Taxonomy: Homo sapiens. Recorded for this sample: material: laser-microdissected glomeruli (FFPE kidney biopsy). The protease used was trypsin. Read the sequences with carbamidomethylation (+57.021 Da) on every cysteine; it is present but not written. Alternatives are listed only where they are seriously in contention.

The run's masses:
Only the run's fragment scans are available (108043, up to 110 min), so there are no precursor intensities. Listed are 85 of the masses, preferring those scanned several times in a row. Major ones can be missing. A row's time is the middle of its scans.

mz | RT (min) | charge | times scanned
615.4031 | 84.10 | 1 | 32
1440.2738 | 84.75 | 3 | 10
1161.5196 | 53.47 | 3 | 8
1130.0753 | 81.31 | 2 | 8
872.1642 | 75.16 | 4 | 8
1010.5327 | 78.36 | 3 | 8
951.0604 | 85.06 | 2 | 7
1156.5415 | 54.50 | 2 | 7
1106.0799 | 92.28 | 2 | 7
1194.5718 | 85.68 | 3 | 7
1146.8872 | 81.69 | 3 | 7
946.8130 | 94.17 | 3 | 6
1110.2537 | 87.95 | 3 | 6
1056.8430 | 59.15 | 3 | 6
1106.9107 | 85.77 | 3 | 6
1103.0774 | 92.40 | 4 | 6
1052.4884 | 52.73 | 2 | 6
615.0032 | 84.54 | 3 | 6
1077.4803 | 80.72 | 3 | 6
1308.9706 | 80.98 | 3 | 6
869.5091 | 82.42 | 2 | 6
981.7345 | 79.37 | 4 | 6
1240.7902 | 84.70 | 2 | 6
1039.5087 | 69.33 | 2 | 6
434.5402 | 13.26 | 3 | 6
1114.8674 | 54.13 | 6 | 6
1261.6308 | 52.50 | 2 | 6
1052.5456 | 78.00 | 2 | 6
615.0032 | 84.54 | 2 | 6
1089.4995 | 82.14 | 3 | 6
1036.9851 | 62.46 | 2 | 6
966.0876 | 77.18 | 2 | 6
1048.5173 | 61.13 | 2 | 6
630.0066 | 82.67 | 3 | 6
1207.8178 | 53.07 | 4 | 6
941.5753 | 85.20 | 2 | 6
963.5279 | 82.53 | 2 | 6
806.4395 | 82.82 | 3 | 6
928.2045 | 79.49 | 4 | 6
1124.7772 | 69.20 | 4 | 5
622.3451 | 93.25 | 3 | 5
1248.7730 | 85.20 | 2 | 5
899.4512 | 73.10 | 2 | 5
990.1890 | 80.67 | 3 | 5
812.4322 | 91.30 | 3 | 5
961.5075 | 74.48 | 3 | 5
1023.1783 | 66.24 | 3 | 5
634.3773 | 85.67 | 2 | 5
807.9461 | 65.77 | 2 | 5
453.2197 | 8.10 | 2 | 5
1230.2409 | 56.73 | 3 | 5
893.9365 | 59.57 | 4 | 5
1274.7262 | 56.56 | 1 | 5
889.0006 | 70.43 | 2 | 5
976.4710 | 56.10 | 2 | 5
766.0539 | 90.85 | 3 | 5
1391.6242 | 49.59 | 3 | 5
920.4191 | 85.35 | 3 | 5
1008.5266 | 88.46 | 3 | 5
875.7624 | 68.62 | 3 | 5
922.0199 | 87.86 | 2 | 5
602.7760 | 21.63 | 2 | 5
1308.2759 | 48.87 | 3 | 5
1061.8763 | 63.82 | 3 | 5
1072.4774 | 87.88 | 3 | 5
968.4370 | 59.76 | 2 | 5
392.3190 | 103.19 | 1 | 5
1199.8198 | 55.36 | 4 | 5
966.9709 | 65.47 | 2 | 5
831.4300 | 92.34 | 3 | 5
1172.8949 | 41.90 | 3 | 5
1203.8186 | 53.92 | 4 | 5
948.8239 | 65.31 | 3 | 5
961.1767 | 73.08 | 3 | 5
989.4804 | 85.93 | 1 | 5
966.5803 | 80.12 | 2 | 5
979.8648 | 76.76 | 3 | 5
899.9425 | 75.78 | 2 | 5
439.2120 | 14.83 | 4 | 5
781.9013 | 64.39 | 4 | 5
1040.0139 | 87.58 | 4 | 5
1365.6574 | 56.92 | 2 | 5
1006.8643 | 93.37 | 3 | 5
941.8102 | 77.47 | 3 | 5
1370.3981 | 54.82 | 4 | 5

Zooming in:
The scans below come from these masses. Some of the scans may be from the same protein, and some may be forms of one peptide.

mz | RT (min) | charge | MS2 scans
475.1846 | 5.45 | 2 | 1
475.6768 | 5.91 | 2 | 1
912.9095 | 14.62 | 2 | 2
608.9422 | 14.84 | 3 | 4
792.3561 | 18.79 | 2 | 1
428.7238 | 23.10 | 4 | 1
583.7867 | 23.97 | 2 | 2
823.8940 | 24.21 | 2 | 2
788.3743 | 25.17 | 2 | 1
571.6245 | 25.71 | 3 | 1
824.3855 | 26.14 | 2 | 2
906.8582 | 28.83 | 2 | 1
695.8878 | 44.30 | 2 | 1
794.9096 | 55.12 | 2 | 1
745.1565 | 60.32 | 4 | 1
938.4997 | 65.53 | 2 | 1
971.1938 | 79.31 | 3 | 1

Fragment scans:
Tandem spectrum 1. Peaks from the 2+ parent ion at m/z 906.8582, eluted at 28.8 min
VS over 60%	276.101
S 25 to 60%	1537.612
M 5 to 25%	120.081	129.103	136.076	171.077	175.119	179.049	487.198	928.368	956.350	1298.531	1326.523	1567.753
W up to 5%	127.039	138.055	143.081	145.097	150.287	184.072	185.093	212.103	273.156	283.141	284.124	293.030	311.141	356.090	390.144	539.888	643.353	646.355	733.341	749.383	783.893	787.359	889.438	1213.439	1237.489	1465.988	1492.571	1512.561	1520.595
Putative peptide: GSGVGECGDHPCLPNPC (very likely)
Protein: Agrin (AGRN, O00468)
Ions assigned:
mz,ion
179.049,y1
184.072,b3-H2O
212.103,int(PN)
276.101,y2
283.141,b4-H2O
390.144,y3
487.198,y4
956.350,b10
1213.439,b12
1298.531,a13
1326.523,b13
1512.561,y13
1520.595,b15-NH3
1537.612,b15

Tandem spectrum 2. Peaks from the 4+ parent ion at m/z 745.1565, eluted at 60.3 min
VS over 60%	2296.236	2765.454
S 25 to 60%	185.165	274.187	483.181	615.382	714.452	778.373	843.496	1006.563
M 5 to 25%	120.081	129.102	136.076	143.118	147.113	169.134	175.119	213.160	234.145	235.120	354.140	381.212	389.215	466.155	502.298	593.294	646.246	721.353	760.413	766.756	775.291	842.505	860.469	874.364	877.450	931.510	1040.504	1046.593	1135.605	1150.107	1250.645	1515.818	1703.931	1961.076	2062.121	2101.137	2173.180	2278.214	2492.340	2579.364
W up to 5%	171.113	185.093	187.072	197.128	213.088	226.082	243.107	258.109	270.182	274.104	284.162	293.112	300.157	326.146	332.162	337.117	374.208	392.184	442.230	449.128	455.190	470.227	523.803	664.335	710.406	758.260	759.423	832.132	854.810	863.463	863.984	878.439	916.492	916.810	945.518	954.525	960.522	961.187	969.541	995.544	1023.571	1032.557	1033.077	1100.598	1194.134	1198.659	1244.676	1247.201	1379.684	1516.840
Putative peptide: VLGESPVPHTVLNLK(+14.02)EPLYVGGAPDFSK (likely)
Protein: a variant or close relative of Agrin (AGRN, O00468), if the peptide is right
Ions assigned:
mz,ion
120.081,immonium F
129.102,y1-H2O
136.076,immonium Y
143.118,int(LG-CO)
147.113,y1
169.134,int(PV-CO)
171.113,int(LG)
185.093,int(SP)
185.165,a2
187.072,int(GE)
197.128,int(PV)
213.088,int(PD)
213.160,b2
234.145,y2
235.120,int(PH)
270.182,b3
274.104,int(GES)
284.162,int(SPV)
300.157,int(LGE)
374.208,int(PLY)
381.212,y3
593.294,y5
664.335,y6
721.353,y7
778.373,y8
860.469,y24+++
877.450,y9
916.492,b9
931.510,y17++
1040.504,y10
1250.645,y12
1379.684,y13
1961.076,y18
2062.121,y19
2278.214,y21-H2O
2296.236,y21
2492.340,y23
2579.364,y24
2765.454,y26

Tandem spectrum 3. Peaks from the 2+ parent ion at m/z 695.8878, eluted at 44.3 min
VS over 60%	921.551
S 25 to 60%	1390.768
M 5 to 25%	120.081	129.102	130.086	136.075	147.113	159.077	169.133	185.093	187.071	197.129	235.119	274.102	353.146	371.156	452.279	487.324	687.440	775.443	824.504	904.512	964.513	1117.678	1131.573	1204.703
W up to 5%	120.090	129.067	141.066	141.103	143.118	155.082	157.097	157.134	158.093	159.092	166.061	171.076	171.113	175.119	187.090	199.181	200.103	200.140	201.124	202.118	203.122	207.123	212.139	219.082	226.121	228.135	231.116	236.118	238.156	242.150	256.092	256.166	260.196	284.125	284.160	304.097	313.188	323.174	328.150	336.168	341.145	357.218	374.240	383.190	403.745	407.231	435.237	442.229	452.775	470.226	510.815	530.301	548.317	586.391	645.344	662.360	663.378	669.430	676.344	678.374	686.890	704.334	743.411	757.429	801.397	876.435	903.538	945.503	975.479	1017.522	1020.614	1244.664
Putative peptide: GESPVPHTVLNLK (near certain)
Protein: a variant or close relative of Agrin (AGRN, O00468)
Ions assigned:
mz,ion
129.102,y1-H2O
130.086,y1-NH3
147.113,y1
157.097,int(SP-CO)
159.077,a2
169.133,int(PV-CO)
185.093,int(SP)
187.071,b2
197.129,int(PV)
200.140,int(LN-CO)
201.124,int(TV)
207.123,int(PH-CO)
228.135,int(LN)
235.119,int(PH)
256.092,b3-H2O
260.196,y2
274.102,b3
284.160,int(SPV)
336.168,int(PHT)
353.146,b4-H2O
357.218,y3-NH3
371.156,b4
374.240,y3
403.745,y7-H2O++
435.237,int(VPHT)
442.229,a5
452.279,y8-H2O++
470.226,b5
487.324,y4
510.815,y9++
548.317,int(PHTVL)
586.391,y5
662.360,int(PHTVLN)
669.430,y6-H2O
676.344,a7
687.440,y6
704.334,b7
824.504,y7
903.538,y8-H2O
921.551,y8
1020.614,y9
1117.678,y10
1131.573,b11
1204.703,y11
1244.664,b12
1390.768,precursor

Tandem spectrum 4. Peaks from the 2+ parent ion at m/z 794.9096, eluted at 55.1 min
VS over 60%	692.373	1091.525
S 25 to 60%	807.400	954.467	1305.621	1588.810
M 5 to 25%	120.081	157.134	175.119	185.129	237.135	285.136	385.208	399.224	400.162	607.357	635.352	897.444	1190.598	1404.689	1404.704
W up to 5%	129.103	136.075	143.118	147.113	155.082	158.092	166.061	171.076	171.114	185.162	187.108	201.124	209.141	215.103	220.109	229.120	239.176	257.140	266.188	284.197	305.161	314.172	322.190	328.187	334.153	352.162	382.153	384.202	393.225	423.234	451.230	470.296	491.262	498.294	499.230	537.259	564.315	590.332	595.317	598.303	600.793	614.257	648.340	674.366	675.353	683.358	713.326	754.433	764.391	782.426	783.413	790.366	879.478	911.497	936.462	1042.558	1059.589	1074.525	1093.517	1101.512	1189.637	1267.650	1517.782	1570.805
Putative peptide: AIVDVHFDPTTAFR (near certain)
Protein: Agrin (AGRN, O00468)
Ions assigned:
mz,ion
120.081,immonium F
157.134,a2
158.092,y1-NH3
175.119,y1
185.129,b2
187.108,int(VD-CO)
209.141,int(VH-CO)
215.103,int(VD)
237.135,int(VH)
257.140,int(HF-CO)
266.188,b3-H2O
284.197,b3
285.136,int(HF)
305.161,y2-NH3
314.172,int(VDV)
322.190,y2
328.187,int(IVD)
352.162,int(DVH)
384.202,int(VHF)
393.225,y3
399.224,b4
400.162,int(HFD)
451.230,int(VDVH)
470.296,a5
498.294,b5
499.230,int(DVHF)
537.259,y9-H2O++
595.317,y5
607.357,a6
635.352,b6
674.366,y6-H2O
675.353,y6-NH3
692.373,y6
782.426,b7
790.366,y7-NH3
807.400,y7
897.444,b8
936.462,y8-H2O
954.467,y8
1091.525,y9
1190.598,y10
1305.621,y11
1404.689,y12
1517.782,y13
1588.810,precursor

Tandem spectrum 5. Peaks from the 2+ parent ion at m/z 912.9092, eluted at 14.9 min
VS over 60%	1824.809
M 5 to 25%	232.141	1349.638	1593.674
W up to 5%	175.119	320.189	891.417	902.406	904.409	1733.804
Putative peptide: VTCDGAYRPVCAQDGR (very likely)
Protein: Agrin (AGRN, O00468)
Ions assigned:
mz,ion
175.119,y1
232.141,y2
902.406,y8
904.409,precursor-NH3++
1349.638,y12
1593.674,b14
1824.809,precursor

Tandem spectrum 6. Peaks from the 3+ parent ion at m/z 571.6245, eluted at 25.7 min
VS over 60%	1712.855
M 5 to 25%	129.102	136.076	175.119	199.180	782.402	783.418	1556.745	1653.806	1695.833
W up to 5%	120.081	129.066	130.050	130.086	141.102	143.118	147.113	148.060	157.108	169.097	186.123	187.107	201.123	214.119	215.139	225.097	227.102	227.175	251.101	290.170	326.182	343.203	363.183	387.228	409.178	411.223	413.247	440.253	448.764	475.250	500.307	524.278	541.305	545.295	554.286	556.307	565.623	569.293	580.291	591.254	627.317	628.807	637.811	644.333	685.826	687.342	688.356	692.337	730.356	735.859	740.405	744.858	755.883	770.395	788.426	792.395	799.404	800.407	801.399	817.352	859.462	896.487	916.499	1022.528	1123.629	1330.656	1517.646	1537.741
Putative peptide: none found

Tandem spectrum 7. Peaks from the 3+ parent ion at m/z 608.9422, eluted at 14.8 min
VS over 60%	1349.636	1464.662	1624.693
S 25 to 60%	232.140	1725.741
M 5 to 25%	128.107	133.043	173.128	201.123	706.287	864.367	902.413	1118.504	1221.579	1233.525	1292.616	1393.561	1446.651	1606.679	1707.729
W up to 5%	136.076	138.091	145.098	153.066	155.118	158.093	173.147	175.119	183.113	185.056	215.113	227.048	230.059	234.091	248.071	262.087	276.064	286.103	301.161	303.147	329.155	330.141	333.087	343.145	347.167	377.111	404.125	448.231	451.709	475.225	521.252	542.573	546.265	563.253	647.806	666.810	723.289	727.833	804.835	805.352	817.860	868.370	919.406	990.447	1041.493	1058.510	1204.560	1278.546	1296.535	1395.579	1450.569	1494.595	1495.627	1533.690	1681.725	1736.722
Same neutral mass as scan 5, in a different charge state and at about the same time. Recurring here: that scan's y1, y2, y8 and y12.
Putative peptide: VTCDGAYRPVCAQDGR (near certain)
Protein: Agrin (AGRN, O00468)
Ions assigned:
mz,ion
133.043,immonium C(cam)
136.076,immonium Y
158.093,y1-NH3
173.128,a2
175.119,y1
183.113,b2-H2O
201.123,b2
215.113,y2-NH3
232.140,y2
234.091,int(TC-CO)
248.071,int(CD-CO)
262.087,int(TC)
276.064,int(CD)
329.155,y3-H2O
330.141,y3-NH3
333.087,int(CDG)
343.145,b3-H2O
347.167,y3
377.111,int(TCD)
404.125,int(CDGA)
448.231,int(GAYR)
451.709,y8++
475.225,y4
521.252,y9-NH3++
546.265,y5
666.810,y12-NH3++
706.287,y6
902.413,y8
1041.493,y9-NH3
1058.510,y9
1204.560,y10-NH3
1221.579,y10
1292.616,y11
1349.636,y12
1446.651,y13-H2O
1464.662,y13
1606.679,y14-H2O
1624.693,y14
1707.729,y15-H2O
1725.741,y15

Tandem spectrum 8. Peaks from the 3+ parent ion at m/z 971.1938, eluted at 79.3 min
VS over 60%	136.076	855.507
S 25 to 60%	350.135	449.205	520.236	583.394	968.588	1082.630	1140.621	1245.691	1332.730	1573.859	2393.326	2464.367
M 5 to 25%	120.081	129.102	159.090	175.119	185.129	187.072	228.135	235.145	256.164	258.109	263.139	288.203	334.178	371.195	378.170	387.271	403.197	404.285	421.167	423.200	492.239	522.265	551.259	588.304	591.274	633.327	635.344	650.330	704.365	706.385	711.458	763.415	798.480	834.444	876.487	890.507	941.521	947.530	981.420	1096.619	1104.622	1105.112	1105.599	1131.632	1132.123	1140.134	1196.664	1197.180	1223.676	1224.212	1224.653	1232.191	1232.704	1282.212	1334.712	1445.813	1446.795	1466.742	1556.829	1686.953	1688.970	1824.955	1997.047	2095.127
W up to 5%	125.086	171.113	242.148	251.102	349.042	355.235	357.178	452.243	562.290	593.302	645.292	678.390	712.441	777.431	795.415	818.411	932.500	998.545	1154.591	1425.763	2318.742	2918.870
Putative peptide: ADYVALAIVDGHLQLSYNLGSQPVVLR (near certain)
Protein: Agrin (AGRN, O00468)
Ions assigned:
mz,ion
136.076,immonium Y
171.113,int(VA)
175.119,y1
185.129,int(AL)
187.072,b2
228.135,int(NL)
235.145,int(YV-CO)
242.148,int(LQ)
251.102,int(SY)
256.164,int(ALA)
263.139,int(YV)
288.203,y2
334.178,int(YVA)
350.135,b3
355.235,int(LQL)
387.271,y3
423.200,int(DGHL)
449.205,b4
520.236,b5
583.394,y5
633.327,b6
704.365,b7
711.458,y6
798.480,y7
855.507,y8
932.500,y17-NH3++
968.588,y9
998.545,y18++
1082.630,y10
1104.622,y20++
1131.632,y21-NH3++
1140.134,y21++
1196.664,y22++
1223.676,y23-NH3++
1232.191,y23++
1245.691,y11
1332.730,y12
1445.813,y13
1466.742,b14
1556.829,y14-NH3
1573.859,y14
1686.953,y15
2095.127,y19

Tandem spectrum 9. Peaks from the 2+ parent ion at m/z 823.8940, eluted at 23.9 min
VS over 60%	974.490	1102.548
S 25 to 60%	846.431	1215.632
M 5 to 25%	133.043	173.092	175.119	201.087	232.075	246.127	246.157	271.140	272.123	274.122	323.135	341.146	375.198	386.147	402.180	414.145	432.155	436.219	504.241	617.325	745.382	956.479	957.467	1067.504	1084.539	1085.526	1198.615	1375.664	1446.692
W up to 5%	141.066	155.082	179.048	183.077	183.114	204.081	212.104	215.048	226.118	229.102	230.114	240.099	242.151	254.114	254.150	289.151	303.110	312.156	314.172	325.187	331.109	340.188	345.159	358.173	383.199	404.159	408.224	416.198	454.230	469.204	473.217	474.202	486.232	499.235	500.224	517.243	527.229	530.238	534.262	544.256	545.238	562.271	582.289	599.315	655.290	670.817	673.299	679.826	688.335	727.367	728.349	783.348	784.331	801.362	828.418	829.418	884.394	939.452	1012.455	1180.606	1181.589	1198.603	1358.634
Putative peptide: EAACLQQTQIEEAR (near certain)
Protein: Agrin (AGRN, O00468)
Ions assigned:
mz,ion
133.043,immonium C(cam)
173.092,a2
175.119,y1
183.077,b2-H2O
201.087,b2
204.081,int(AC-CO)
212.104,int(QT-H2O)
230.114,int(QT)
232.075,int(AC)
242.151,int(LQ)
246.127,int(CL-CO)
246.157,y2
254.114,b3-H2O
272.123,b3
274.122,int(CL)
303.110,int(AAC)
345.159,int(ACL)
358.173,y3-NH3
375.198,y3
402.180,int(CLQ)
404.159,a4
414.145,b4-H2O
416.198,int(AACL)
432.155,b4
473.217,int(ACLQ)
486.232,y4-H2O
504.241,y4
517.243,a5
527.229,b5-H2O
530.238,int(CLQQ)
545.238,b5
599.315,y5-H2O
617.325,y5
655.290,b6-H2O
673.299,b6
679.826,y11-NH3++
688.335,y11++
727.367,y6-H2O
745.382,y6
783.348,b7-H2O
784.331,b7-NH3
801.362,b7
828.418,y7-H2O
829.418,y7-H2O M+1
846.431,y7
884.394,b8-H2O
956.479,y8-H2O
957.467,y8-NH3
974.490,y8
1012.455,b9-H2O
1084.539,y9-H2O
1085.526,y9-NH3
1102.548,y9
1198.603,y10-NH3
1215.632,y10
1358.634,y11-NH3
1375.664,y11
1446.692,y12

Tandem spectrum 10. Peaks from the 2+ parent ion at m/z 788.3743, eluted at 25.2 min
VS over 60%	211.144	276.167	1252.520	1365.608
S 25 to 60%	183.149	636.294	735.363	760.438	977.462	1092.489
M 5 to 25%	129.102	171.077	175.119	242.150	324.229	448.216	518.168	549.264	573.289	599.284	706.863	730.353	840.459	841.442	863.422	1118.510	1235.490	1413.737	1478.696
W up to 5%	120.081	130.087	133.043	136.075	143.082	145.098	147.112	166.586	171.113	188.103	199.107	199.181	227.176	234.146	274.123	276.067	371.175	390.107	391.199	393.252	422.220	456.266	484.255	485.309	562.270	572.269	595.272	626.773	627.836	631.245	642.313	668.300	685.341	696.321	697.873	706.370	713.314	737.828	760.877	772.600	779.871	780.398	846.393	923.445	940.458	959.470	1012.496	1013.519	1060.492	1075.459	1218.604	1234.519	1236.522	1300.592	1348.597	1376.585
Putative peptide: PLICDNQVSTGDTR (near certain)
Protein: Agrin (AGRN, O00468)
Ions assigned:
mz,ion
133.043,immonium C(cam)
175.119,y1
183.149,a2
199.181,int(LI-CO)
211.144,b2
227.176,int(LI)
274.123,int(IC)
276.067,int(CD)
276.167,y2
324.229,b3
390.107,int(CDN)
391.199,y3
448.216,y4
456.266,a4
484.255,b4
518.168,int(CDNQ)
549.264,y5
599.284,b5
626.773,y11++
636.294,y6
735.363,y7
779.871,precursor-NH3++
846.393,y8-NH3
863.422,y8
940.458,b8
959.470,y9-H2O
977.462,y9
1075.459,y10-NH3
1092.489,y10
1234.519,y11-H2O
1235.490,y11-NH3
1252.520,y11
1300.592,b12
1348.597,y12-NH3
1365.608,y12
1478.696,y13

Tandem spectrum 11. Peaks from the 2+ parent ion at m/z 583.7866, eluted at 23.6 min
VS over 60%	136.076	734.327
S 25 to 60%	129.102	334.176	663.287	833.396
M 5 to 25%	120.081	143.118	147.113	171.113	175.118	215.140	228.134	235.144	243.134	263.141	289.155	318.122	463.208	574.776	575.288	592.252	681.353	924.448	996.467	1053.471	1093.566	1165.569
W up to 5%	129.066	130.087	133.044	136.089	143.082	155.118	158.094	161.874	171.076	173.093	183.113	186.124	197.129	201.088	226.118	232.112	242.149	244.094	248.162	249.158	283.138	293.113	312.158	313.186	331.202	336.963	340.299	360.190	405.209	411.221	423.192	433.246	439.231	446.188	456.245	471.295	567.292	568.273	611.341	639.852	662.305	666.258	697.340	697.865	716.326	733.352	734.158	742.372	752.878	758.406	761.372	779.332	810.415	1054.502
Putative peptide: GLYVAAQ(+0.98)GACR (near certain)
Protein: Agrin (AGRN, O00468)
Ions assigned:
mz,ion
129.066,int(GA)
133.044,immonium C(cam)
136.076,immonium Y
143.082,int(AA)
143.118,a2
158.094,y1-NH3
171.113,b2
173.093,int(AQ(+0.98)-CO)
175.118,y1
201.088,int(AQ(+0.98))
235.144,int(YV-CO)
242.149,int(VAA)
263.141,int(YV)
318.122,y2-NH3
334.176,b3
433.246,b4
446.188,y4-NH3
463.208,y4
574.776,precursor-H2O++
592.252,y5
663.287,y6
734.327,y7
833.396,y8
996.467,y9

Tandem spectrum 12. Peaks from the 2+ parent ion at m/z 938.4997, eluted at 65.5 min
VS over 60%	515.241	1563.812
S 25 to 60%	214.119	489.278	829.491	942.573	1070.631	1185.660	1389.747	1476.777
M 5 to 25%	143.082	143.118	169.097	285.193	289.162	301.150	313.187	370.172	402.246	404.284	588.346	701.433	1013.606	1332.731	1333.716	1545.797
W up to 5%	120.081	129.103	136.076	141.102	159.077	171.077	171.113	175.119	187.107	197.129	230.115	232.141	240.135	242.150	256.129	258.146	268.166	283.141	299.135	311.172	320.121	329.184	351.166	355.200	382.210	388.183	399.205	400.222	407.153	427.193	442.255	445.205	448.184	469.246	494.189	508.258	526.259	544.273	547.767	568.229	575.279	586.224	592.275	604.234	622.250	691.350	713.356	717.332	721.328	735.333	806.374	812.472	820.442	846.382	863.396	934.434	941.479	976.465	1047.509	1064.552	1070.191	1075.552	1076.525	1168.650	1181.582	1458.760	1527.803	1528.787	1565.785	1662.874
Putative peptide: AAAVSSGFDGAIQLVSLGGR (near certain)
Protein: Agrin (AGRN, O00468)
Ions assigned:
mz,ion
120.081,immonium F
143.082,b2
143.118,int(AV-CO)
169.097,int(VS-H2O)
171.113,int(AV)
175.119,y1
187.107,int(VS)
214.119,b3
232.141,y2
240.135,int(AVS-H2O)
242.150,int(IQ)
258.146,int(AVS)
285.193,a4
289.162,y3
313.187,b4
329.184,int(AAVS)
382.210,b5-H2O
400.222,b5
402.246,y4
407.153,int(SGFD)
469.246,b6-H2O
489.278,y5
526.259,b7-H2O
544.273,b7
588.346,y6
691.350,b8
701.433,y7
806.374,b9
812.472,y8-NH3
829.491,y8
863.396,b10
934.434,b11
942.573,y9
1013.606,y10
1047.509,b12
1070.631,y11
1185.660,y12
1332.731,y13
1389.747,y14
1458.760,y15-H2O
1476.777,y15
1545.797,y16-H2O
1563.812,y16
1662.874,y17

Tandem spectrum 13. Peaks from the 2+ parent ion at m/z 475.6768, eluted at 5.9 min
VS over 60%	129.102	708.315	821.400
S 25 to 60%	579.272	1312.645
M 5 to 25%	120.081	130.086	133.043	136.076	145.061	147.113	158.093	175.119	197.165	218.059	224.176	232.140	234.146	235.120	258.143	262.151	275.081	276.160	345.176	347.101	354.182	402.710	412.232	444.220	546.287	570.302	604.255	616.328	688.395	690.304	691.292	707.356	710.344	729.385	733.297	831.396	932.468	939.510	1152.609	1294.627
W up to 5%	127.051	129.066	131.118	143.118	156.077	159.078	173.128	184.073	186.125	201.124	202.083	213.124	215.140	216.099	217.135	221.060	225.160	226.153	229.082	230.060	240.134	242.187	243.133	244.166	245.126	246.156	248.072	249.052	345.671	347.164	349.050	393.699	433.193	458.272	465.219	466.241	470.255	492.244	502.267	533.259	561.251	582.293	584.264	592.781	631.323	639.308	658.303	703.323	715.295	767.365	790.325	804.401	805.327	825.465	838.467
Putative peptide: CGQ(+0.98)CPDGR (very likely)
Protein: Agrin (AGRN, O00468)
Ions assigned:
mz,ion
133.043,a1
158.093,y1-NH3
175.119,y1
218.059,b2
232.140,y2
347.101,b3
347.164,y3
444.220,y4
604.255,y5
715.295,y6-H2O
733.297,y6
790.325,y7

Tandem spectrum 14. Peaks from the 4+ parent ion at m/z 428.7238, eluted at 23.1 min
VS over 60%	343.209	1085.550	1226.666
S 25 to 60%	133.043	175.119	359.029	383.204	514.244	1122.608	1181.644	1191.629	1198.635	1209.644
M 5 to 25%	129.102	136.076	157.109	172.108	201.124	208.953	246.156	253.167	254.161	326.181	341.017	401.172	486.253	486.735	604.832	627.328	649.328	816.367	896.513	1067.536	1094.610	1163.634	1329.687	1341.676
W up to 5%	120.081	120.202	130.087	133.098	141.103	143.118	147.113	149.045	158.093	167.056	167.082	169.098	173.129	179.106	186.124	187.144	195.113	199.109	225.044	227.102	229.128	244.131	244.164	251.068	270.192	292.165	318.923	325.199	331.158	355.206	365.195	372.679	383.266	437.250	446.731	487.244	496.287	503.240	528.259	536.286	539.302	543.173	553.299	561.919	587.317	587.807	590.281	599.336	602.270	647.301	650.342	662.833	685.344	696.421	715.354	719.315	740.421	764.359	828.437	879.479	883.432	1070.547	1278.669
Putative peptide: RPEMLLRPESCPAR (near certain)
Protein: Agrin (AGRN, O00468)
Ions assigned:
mz,ion
133.043,immonium C(cam)
141.103,int(PA-CO)
157.109,y1-H2O
158.093,y1-NH3
169.098,int(PA)
172.108,y3++
175.119,y1
199.109,int(PE-CO)
227.102,int(PE)
229.128,y2-NH3
246.156,y2
254.161,b2
270.192,int(LR)
325.199,y3-H2O
326.181,y3-NH3
343.209,y3
355.206,a3
365.195,b3-H2O
383.204,b3
486.253,a4
486.735,y8++
496.287,int(LRPE)
503.240,y4
514.244,b4
553.299,b9-NH3++
599.336,a5
627.328,b5
685.344,b11++
719.315,y6
816.367,y7
879.479,b7-NH3
896.513,b7
1067.536,y9-H2O
1085.550,y9
1094.610,a9
1122.608,b9
1181.644,a10
1191.629,b10-H2O
1198.635,y10
1209.644,b10
1329.687,y11

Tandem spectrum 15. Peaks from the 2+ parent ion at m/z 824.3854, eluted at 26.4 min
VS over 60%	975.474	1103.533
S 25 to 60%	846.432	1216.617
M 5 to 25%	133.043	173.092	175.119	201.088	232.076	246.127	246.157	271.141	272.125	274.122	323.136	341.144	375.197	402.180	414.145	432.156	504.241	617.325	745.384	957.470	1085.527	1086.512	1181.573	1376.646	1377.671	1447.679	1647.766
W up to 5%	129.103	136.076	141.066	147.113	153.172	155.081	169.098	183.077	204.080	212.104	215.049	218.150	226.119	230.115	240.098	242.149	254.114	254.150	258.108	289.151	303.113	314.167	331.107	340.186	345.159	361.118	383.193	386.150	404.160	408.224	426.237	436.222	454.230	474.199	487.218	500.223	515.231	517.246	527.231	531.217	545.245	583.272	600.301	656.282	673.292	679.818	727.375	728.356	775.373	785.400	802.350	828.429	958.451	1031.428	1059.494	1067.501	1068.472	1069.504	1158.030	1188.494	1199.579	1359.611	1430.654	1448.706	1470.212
Against scan 9, this peptide measures about 0.98 Da heavier. The peaks in common include scan 9's b6, y1, y2, y3, y4, y5, y6 and y7. Moved by the same mass: scan 9's b7 to 802.350, y8 to 975.474, y9 to 1103.533, y10 to 1216.617, y11 to 1376.646.
Putative peptide: EAACLQQ(+0.98)TQIEEAR (near certain)
Protein: Agrin (AGRN, O00468)
Ions assigned:
mz,ion
133.043,immonium C(cam)
173.092,a2
175.119,y1
183.077,b2-H2O
201.088,b2
204.080,int(AC-CO)
212.104,int(TQ-H2O)
230.115,int(TQ)
232.076,int(AC)
242.149,int(LQ)
246.127,int(CL-CO)
246.157,y2
254.114,b3-H2O
258.108,int(QQ(+0.98))
272.125,b3
274.122,int(CL)
303.113,int(AAC)
345.159,int(ACL)
375.197,y3
402.180,int(CLQ)
404.160,a4
414.145,b4-H2O
432.156,b4
487.218,y4-NH3
504.241,y4
517.246,a5
527.231,b5-H2O
545.245,b5
600.301,y5-NH3
617.325,y5
656.282,b6-NH3
673.292,b6
679.818,y11-H2O++
727.375,y6-H2O
728.356,y6-NH3
745.384,y6
802.350,b7
828.429,y7-H2O
846.432,y7
957.470,y8-H2O
958.451,y8-NH3
975.474,y8
1085.527,y9-H2O
1086.512,y9-NH3
1103.533,y9
1199.579,y10-NH3
1216.617,y10
1359.611,y11-NH3
1376.646,y11
1430.654,y12-NH3
1447.679,y12
1647.766,precursor

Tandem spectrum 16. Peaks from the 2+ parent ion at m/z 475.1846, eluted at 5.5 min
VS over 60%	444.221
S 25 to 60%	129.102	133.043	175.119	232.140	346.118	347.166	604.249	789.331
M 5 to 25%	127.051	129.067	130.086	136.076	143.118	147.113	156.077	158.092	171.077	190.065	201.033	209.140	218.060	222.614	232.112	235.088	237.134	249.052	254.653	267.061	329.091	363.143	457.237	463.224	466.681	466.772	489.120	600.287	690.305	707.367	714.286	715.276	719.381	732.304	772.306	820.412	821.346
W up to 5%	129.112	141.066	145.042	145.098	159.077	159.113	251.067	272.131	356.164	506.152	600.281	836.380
Compared with scan 13, this peptide measures about 0.98 Da lighter. The peaks in common include scan 13's b2, y1, y2, y3, y4 and y5. Shifted by that mass: that scan's b3 to 346.118, y6 to 732.304, y7 to 789.331.
Putative peptide: CGQCPDGR (near certain)
Protein: Agrin (AGRN, O00468)
Ions assigned:
mz,ion
133.043,a1
158.092,y1-NH3
175.119,y1
190.065,a2
218.060,b2
222.614,y4++
232.140,y2
329.091,b3-NH3
346.118,b3
347.166,y3
444.221,y4
489.120,b4-NH3
506.152,b4
604.249,y5
715.276,y6-NH3
732.304,y6
772.306,y7-NH3
789.331,y7

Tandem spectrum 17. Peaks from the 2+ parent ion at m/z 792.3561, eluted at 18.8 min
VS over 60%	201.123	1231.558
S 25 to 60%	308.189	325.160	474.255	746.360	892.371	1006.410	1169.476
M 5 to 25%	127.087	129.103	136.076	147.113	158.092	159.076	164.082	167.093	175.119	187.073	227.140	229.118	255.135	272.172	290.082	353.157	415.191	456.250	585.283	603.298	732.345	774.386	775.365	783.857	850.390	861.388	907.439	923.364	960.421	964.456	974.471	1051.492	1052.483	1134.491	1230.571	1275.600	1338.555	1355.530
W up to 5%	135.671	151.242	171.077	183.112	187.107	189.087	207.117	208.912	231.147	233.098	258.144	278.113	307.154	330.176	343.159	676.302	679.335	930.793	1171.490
Putative peptide: ASGHPCLN(+0.98)GASCVPR (near certain)
Protein: Agrin (AGRN, O00468)
Ions assigned:
mz,ion
158.092,y1-NH3
159.076,b2
175.119,y1
272.172,y2
325.160,a4
353.157,b4
676.302,y12-NH3++
746.360,y7
861.388,y8
974.471,y9
1231.558,y11

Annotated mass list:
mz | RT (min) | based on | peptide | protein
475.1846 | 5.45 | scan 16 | CGQCPDGR | AGRN
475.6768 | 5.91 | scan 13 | CGQ(+0.98)CPDGR | AGRN
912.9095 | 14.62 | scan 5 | VTCDGAYRPVCAQDGR | AGRN
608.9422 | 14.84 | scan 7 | VTCDGAYRPVCAQDGR | AGRN
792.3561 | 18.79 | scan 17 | ASGHPCLN(+0.98)GASCVPR | AGRN
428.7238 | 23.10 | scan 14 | RPEMLLRPESCPAR | AGRN
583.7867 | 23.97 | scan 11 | GLYVAAQ(+0.98)GACR | AGRN
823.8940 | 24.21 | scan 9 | EAACLQQTQIEEAR | AGRN
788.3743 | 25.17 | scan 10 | PLICDNQVSTGDTR | AGRN
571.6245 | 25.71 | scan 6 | unassigned | -
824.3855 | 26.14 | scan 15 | EAACLQQ(+0.98)TQIEEAR | AGRN
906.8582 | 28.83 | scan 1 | GSGVGECGDHPCLPNPC | AGRN
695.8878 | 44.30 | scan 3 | GESPVPHTVLNLK | a variant or close relative of AGRN
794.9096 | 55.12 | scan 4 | AIVDVHFDPTTAFR | AGRN
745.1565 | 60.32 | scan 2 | VLGESPVPHTVLNLK(+14.02)EPLYVGGAPDFSK (uncertain) | a variant or close relative of AGRN, if the peptide is right
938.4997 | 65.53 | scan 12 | AAAVSSGFDGAIQLVSLGGR | AGRN
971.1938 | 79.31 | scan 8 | ADYVALAIVDGHLQLSYNLGSQPVVLR | AGRN

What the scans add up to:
- Scans 1, 3, 4, 5, 7, 8, 9, 10, 11, 12, 13, 14, 15, 16 and 17: 12 peptides of Agrin (AGRN, O00468) or of its close relatives. Scan 2 may belong here too.